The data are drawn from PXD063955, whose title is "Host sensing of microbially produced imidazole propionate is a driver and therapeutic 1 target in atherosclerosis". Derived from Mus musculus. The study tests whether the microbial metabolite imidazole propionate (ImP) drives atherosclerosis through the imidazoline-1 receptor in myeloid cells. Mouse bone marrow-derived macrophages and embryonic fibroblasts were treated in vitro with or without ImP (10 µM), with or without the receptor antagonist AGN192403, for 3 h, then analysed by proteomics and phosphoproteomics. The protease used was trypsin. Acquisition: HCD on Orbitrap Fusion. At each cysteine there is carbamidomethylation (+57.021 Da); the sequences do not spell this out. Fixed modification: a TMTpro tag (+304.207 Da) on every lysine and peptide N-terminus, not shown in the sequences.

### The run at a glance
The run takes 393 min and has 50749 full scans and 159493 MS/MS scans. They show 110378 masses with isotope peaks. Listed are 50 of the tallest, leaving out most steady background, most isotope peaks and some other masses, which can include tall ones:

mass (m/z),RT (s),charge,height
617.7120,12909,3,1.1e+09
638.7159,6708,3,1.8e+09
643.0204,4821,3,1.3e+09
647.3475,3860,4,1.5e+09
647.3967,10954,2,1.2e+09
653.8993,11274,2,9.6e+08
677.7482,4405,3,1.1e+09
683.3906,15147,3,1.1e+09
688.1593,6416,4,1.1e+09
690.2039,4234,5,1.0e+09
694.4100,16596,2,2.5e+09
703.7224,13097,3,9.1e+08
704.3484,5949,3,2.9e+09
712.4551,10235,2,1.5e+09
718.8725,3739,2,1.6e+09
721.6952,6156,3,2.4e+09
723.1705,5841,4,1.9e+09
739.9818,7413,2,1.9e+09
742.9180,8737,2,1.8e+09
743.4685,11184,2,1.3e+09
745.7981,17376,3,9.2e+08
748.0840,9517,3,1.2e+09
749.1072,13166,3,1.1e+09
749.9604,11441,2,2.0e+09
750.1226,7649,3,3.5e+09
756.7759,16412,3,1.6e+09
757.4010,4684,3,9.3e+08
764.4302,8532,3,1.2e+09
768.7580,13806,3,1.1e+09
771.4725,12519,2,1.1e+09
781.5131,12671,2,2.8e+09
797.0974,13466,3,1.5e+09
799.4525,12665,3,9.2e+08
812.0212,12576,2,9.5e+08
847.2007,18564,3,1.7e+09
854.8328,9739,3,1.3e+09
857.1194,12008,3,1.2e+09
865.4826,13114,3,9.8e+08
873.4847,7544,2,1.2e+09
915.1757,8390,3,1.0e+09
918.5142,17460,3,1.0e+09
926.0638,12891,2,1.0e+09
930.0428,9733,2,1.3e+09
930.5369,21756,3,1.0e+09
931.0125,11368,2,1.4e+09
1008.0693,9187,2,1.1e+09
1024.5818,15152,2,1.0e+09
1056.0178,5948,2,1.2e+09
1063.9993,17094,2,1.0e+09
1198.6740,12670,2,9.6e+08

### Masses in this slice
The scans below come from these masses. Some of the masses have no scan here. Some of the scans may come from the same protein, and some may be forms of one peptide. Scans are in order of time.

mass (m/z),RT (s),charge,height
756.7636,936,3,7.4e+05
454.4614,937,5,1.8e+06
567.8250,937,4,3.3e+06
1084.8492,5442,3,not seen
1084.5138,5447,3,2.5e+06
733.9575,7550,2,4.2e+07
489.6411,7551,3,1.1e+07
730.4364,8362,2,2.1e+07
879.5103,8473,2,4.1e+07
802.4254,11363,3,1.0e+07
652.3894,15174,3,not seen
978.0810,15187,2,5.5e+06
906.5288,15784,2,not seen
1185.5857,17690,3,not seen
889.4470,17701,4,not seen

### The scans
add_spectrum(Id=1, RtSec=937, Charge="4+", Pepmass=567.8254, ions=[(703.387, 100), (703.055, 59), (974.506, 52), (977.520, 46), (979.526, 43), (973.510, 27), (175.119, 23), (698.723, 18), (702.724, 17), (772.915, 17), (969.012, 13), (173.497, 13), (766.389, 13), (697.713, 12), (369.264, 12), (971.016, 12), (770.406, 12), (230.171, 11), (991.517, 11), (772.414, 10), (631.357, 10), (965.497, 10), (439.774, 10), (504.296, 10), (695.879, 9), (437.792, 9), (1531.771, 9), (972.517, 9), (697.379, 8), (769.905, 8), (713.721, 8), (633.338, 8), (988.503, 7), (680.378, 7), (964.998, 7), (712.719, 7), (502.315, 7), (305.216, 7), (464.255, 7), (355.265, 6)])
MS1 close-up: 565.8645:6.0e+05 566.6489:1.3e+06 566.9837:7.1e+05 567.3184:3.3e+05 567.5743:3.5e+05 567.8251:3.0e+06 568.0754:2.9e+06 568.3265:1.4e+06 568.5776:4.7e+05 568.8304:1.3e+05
Peptide call: KHEEEEAKAER, near certain, 99%
From: Proteasome subunit alpha type-4 (Psma4, Q9R1P0)
Peak labels: y1 (175.119), b10(3+) (698.723), y10(2+) (766.389), b1(2+) (369.264), b5(2+) (631.357), y5(2+) (439.774), y6(2+) (504.296), b6(2+) (695.879), b2(2+) (437.792), y10 (1531.771), y8(2+) (633.338), b3(2+) (502.315), cleaved tag (305.216), b6(3+) (464.255)

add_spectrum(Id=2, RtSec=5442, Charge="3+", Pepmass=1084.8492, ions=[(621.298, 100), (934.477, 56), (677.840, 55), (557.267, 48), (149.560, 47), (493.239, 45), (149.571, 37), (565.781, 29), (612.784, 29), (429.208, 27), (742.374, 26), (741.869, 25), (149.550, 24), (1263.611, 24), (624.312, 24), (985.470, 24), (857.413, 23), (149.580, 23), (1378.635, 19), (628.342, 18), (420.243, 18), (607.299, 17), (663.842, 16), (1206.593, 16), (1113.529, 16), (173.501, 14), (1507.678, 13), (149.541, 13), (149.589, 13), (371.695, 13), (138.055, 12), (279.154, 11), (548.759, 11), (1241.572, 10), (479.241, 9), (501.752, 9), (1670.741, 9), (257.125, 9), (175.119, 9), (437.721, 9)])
Peptide call: DHANDQQQIQVYEN[Deamidated]GGSQPNVSSQFR via the M+1 peak, very likely, 90%
From: Testis-expressed protein 10 (Tex10, Q3URQ0)
Peak labels: b8(2+) (621.298), y8 (934.477), b9(2+) (677.840), b7(2+) (557.267), b6(2+) (493.239), b8-NH3(2+) (612.784), b5(2+) (429.208), b10(2+)+i (742.374), b10(2+) (741.869), y12 (1263.611), y5 (624.312), b6 (985.470), b5 (857.413), y13 (1378.635), b3 (628.342), b1 (420.243), y11 (1206.593), b7 (1113.529), y14 (1507.678), b4(2+) (371.695), b2(2+) (279.154), b7-NH3(2+) (548.759), y15 (1670.741), internal QQ (257.125), y1 (175.119)

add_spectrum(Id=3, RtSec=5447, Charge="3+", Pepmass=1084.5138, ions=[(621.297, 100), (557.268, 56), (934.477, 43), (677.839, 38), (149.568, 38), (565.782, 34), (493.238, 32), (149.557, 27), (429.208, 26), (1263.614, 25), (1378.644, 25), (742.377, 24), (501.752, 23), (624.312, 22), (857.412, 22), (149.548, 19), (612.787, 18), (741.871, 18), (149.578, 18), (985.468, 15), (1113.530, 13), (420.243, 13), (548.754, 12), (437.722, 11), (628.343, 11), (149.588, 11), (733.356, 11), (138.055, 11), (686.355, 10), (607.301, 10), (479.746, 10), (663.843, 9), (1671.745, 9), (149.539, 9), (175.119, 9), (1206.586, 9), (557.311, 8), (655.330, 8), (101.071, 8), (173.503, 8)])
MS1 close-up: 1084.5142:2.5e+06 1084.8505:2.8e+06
Peptide call: DHANDQQQIQVYEN[Deamidated]GGSQPNVSSQFR, near certain, 99%
From: Testis-expressed protein 10 (Tex10, Q3URQ0)
Peak labels: b8(2+) (621.297), b7(2+) (557.268), y8 (934.477), b9(2+) (677.839), b6(2+) (493.238), b5(2+) (429.208), y12 (1263.614), y13 (1378.644), b4 (742.377), y5 (624.312), b5 (857.412), b8-NH3(2+) (612.787), b10(2+) (741.871), b6 (985.468), b7 (1113.530), b1 (420.243), b7-NH3(2+) (548.754), b3 (628.343), b10-NH3(2+) (733.356), y1 (175.119), y11 (1206.586), imm(Q) (101.071)

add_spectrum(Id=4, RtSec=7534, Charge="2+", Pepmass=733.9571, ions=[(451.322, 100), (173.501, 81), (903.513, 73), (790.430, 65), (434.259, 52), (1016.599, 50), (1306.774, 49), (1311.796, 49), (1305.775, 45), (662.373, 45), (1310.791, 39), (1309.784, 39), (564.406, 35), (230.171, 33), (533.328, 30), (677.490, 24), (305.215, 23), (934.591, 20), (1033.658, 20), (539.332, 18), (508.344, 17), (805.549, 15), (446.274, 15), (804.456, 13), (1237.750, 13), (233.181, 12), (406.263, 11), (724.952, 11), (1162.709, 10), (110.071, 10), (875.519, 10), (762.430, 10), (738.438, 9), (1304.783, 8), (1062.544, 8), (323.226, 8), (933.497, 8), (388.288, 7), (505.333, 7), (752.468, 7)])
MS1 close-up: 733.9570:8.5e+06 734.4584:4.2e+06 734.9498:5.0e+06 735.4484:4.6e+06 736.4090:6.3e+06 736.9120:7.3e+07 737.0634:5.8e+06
Peptide call: EVEQLIK, near certain, 99%
From: Proteasome subunit alpha type-4 (Psma4, Q9R1P0)
Peak labels: y1 (451.322), b5 (903.513), b4 (790.430), b1 (434.259), b6 (1016.599), b3 (662.373), y2 (564.406), b2 (533.328), y3 (677.490), cleaved tag (305.215), y5 (934.591), y6 (1033.658), y4 (805.549), a1 (406.263), precursor-H2O(2+) (724.952), a5 (875.519), a4 (762.430), a2 (505.333)

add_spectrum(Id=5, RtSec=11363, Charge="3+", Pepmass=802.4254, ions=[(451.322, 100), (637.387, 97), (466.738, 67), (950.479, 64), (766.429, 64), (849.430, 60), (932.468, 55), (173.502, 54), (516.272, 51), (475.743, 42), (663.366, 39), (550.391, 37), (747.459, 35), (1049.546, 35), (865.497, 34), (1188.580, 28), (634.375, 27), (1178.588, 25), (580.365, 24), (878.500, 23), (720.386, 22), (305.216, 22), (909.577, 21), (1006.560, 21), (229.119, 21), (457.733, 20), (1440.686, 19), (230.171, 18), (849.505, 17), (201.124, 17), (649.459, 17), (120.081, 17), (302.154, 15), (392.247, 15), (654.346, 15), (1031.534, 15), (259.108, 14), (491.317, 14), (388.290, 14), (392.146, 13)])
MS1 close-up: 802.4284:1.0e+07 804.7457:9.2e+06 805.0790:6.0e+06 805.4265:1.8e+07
Peptide call: EISIMQQCDSPYVVK, near certain, 98%
From: Serine/threonine-protein kinase 3 (Stk3, Q9JI10)
Peak labels: y1 (451.322), y2 (550.391), b4 (747.459), b3 (634.375), b5 (878.500), cleaved tag (305.216), y5 (909.577), b6 (1006.560), y3 (649.459)
Likely also present: SVGDGETVEFDVVEGEK/3 at m/z 802.08, with b2 (491.317), y2 (580.365), y3 (637.387), b4 (663.366), b5 (720.386), y4 (766.429), b6 (849.430), y5 (865.497), b7 (950.479), b8 (1049.546), b9 (1178.588), b11 (1440.686)

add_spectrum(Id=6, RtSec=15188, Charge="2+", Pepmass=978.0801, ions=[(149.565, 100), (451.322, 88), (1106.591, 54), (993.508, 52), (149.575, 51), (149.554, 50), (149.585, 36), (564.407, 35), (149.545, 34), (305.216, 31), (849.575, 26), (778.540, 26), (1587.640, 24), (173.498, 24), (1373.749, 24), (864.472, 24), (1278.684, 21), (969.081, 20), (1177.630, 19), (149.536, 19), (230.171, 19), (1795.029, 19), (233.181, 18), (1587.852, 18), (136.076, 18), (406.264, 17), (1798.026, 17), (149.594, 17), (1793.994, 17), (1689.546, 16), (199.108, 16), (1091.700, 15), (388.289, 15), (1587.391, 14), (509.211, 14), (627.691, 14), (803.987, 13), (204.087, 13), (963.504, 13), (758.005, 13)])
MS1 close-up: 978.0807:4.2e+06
Peptide call: TLTEDEIATILK, near certain, 99%
From: Serine/threonine-protein kinase 3 (Stk3, Q9JI10)
Peak labels: y1 (451.322), b7 (1106.591), b6 (993.508), y2 (564.407), cleaved tag (305.216), y5 (849.575), y4 (778.540), b10-H2O (1373.749), b5 (864.472), b9 (1278.684), precursor-H2O(2+) (969.081), b8 (1177.630), b1 (406.264), y7 (1091.700)

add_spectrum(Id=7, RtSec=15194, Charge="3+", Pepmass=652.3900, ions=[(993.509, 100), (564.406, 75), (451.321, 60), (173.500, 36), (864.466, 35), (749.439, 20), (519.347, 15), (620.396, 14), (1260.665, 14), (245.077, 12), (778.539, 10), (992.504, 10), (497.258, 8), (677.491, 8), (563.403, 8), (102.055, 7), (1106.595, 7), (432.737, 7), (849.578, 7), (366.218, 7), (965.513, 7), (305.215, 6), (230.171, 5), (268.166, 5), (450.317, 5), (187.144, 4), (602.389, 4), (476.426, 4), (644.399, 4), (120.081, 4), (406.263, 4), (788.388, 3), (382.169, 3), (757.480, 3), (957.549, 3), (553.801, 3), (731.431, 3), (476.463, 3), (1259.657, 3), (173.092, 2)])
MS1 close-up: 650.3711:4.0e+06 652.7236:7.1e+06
The same neutral mass as scan 6, in a different charge state and at about the same time. The peaks in common include that scan's b1, b5, b6, b7, y1, y2, y4 and y5.
Peptide call: TLTEDEIATILK, near certain, 99%
From: Serine/threonine-protein kinase 3 (Stk3, Q9JI10)
Peak labels: b6 (993.509), y2 (564.406), y1 (451.321), b5 (864.466), b4 (749.439), b2 (519.347), b3 (620.396), b9-H2O (1260.665), internal ED (245.077), y4 (778.539), y3 (677.491), imm(E) (102.055), b7 (1106.595), y5 (849.578), a6 (965.513), cleaved tag (305.215), b3-H2O (602.389), b1 (406.263), b4-H2O (731.431), internal AT (173.092)

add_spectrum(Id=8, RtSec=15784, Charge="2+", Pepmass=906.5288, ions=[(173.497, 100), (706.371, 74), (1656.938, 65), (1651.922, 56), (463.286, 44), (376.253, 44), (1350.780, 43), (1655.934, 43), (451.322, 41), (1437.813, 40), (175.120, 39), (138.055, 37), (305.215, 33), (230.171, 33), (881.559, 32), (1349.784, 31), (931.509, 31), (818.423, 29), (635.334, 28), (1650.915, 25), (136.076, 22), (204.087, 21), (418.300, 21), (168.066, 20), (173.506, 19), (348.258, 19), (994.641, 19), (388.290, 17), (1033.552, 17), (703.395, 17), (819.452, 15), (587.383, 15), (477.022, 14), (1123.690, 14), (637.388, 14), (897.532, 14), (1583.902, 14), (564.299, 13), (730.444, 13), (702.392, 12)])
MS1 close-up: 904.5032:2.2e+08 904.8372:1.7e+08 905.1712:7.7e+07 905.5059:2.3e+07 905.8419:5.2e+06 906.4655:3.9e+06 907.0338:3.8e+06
Peptide call: ASPEELPVVGQLLR, very likely, 90%
From: Testis-expressed protein 10 (Tex10, Q3URQ0)
Peak labels: b2 (463.286), b1 (376.253), y12+i (1350.780), y1 (175.120), cleaved tag (305.215), y8 (881.559), y12 (1349.784), b6 (931.509), b5 (818.423), a1 (348.258), y9 (994.641), y10 (1123.690), precursor-H2O(2+) (897.532)
Likely also present: SGDAAIVDMVPGKPM[Oxidation]CVESFSDYPPLGR/4 at m/z 905.71, with b3 (564.299), b4 (635.334), y6 (702.392), b5 (706.371), b6 (819.452), b8 (1033.552)

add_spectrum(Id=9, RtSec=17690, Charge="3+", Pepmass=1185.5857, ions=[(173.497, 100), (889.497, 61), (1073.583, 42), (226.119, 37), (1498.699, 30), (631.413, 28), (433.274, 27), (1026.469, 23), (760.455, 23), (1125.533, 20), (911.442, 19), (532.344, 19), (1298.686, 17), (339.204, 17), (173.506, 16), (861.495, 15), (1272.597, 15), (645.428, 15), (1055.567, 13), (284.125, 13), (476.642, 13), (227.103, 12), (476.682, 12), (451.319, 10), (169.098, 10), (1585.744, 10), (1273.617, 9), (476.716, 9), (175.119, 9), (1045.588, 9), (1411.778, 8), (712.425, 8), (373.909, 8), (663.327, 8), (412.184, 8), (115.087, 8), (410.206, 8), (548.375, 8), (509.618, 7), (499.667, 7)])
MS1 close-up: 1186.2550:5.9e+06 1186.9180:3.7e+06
Peptide call: QVVEEPSPQLPADQFSPEFVDFTSQCLR, near certain, 99%
From: Dual specificity mitogen-activated protein kinase kinase 3 (Map2k3, O09110)
Peak labels: b5 (889.497), b7 (1073.583), internal PQ (226.119), y12 (1498.699), b3 (631.413), b1 (433.274), y8 (1026.469), b4 (760.455), y9 (1125.533), y7 (911.442), b2 (532.344), b9 (1298.686), internal PQL (339.204), y10 (1272.597), b7-H2O (1055.567), internal PAD (284.125), internal EP (227.103), internal PA (169.098), y13 (1585.744), y1 (175.119), a7 (1045.588), b10 (1411.778), y5 (663.327), internal PADQ (412.184), internal PSPQ (410.206)

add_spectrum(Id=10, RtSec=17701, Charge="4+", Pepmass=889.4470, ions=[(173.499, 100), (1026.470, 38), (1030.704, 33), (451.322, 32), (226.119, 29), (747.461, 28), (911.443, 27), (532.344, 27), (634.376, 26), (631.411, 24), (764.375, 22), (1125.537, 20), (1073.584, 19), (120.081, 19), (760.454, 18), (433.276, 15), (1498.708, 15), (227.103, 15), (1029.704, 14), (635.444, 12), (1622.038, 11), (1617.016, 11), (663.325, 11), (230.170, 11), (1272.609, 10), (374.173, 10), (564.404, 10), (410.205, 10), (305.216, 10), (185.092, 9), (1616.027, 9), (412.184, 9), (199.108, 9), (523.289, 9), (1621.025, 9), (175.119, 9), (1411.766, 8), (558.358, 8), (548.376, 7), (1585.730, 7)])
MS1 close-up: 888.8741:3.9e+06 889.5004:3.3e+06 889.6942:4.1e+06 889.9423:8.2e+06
The same neutral mass as scan 9, in a different charge state and at about the same time. The peaks in common include scan 9's y1, y5, y7, y8, y9, y10, y12 and y13.
Peptide call: QVVEEPSPQLPADQFSPEFVDFTSQCLR, very likely, 90%
From: Dual specificity mitogen-activated protein kinase kinase 3 (Map2k3, O09110)
Peak labels: y8 (1026.470), internal PQ (226.119), y7 (911.443), b2 (532.344), b3 (631.411), y6 (764.375), y9 (1125.537), b7 (1073.584), imm(F) (120.081), b4 (760.454), b1 (433.276), y12 (1498.708), internal EP (227.103), y5 (663.325), y10 (1272.609), y6-NH3(2+) (374.173), internal PSPQ (410.205), cleaved tag (305.216), internal PS (185.092), internal PADQ (412.184), internal EP-CO (199.108), internal PSPQL (523.289), y1 (175.119), y13 (1585.730)

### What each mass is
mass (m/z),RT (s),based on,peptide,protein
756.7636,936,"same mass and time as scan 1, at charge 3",KHEEEEAKAER,Psma4
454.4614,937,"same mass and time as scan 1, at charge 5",KHEEEEAKAER,Psma4
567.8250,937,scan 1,KHEEEEAKAER,Psma4
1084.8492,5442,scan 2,DHANDQQQIQVYEN[Deamidated]GGSQPNVSSQFR via the M+1 peak,Tex10
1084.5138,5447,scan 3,DHANDQQQIQVYEN[Deamidated]GGSQPNVSSQFR,Tex10
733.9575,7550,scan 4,EVEQLIK,Psma4
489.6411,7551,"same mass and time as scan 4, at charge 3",EVEQLIK,Psma4
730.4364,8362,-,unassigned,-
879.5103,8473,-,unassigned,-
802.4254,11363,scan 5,EISIMQQCDSPYVVK,Stk3
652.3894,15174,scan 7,TLTEDEIATILK,Stk3
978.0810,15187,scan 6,TLTEDEIATILK,Stk3
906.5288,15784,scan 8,ASPEELPVVGQLLR,Tex10
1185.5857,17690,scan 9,QVVEEPSPQLPADQFSPEFVDFTSQCLR,Map2k3
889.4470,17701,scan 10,QVVEEPSPQLPADQFSPEFVDFTSQCLR,Map2k3

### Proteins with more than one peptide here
- Scans 1 and 4: 2 peptides of Proteasome subunit alpha type-4 (Psma4, Q9R1P0). These scans cover residues 232-249 of its 261 residues.
- Scans 2, 3 and 8: 2 peptides of Testis-expressed protein 10 (Tex10, Q3URQ0). These scans cover residues 271-296 and 851-864 of its 928 residues.
- Scans 5, 6 and 7: 2 peptides of Serine/threonine-protein kinase 3 (Stk3, Q9JI10). These scans cover residues 70-84 and 117-128 of its 497 residues.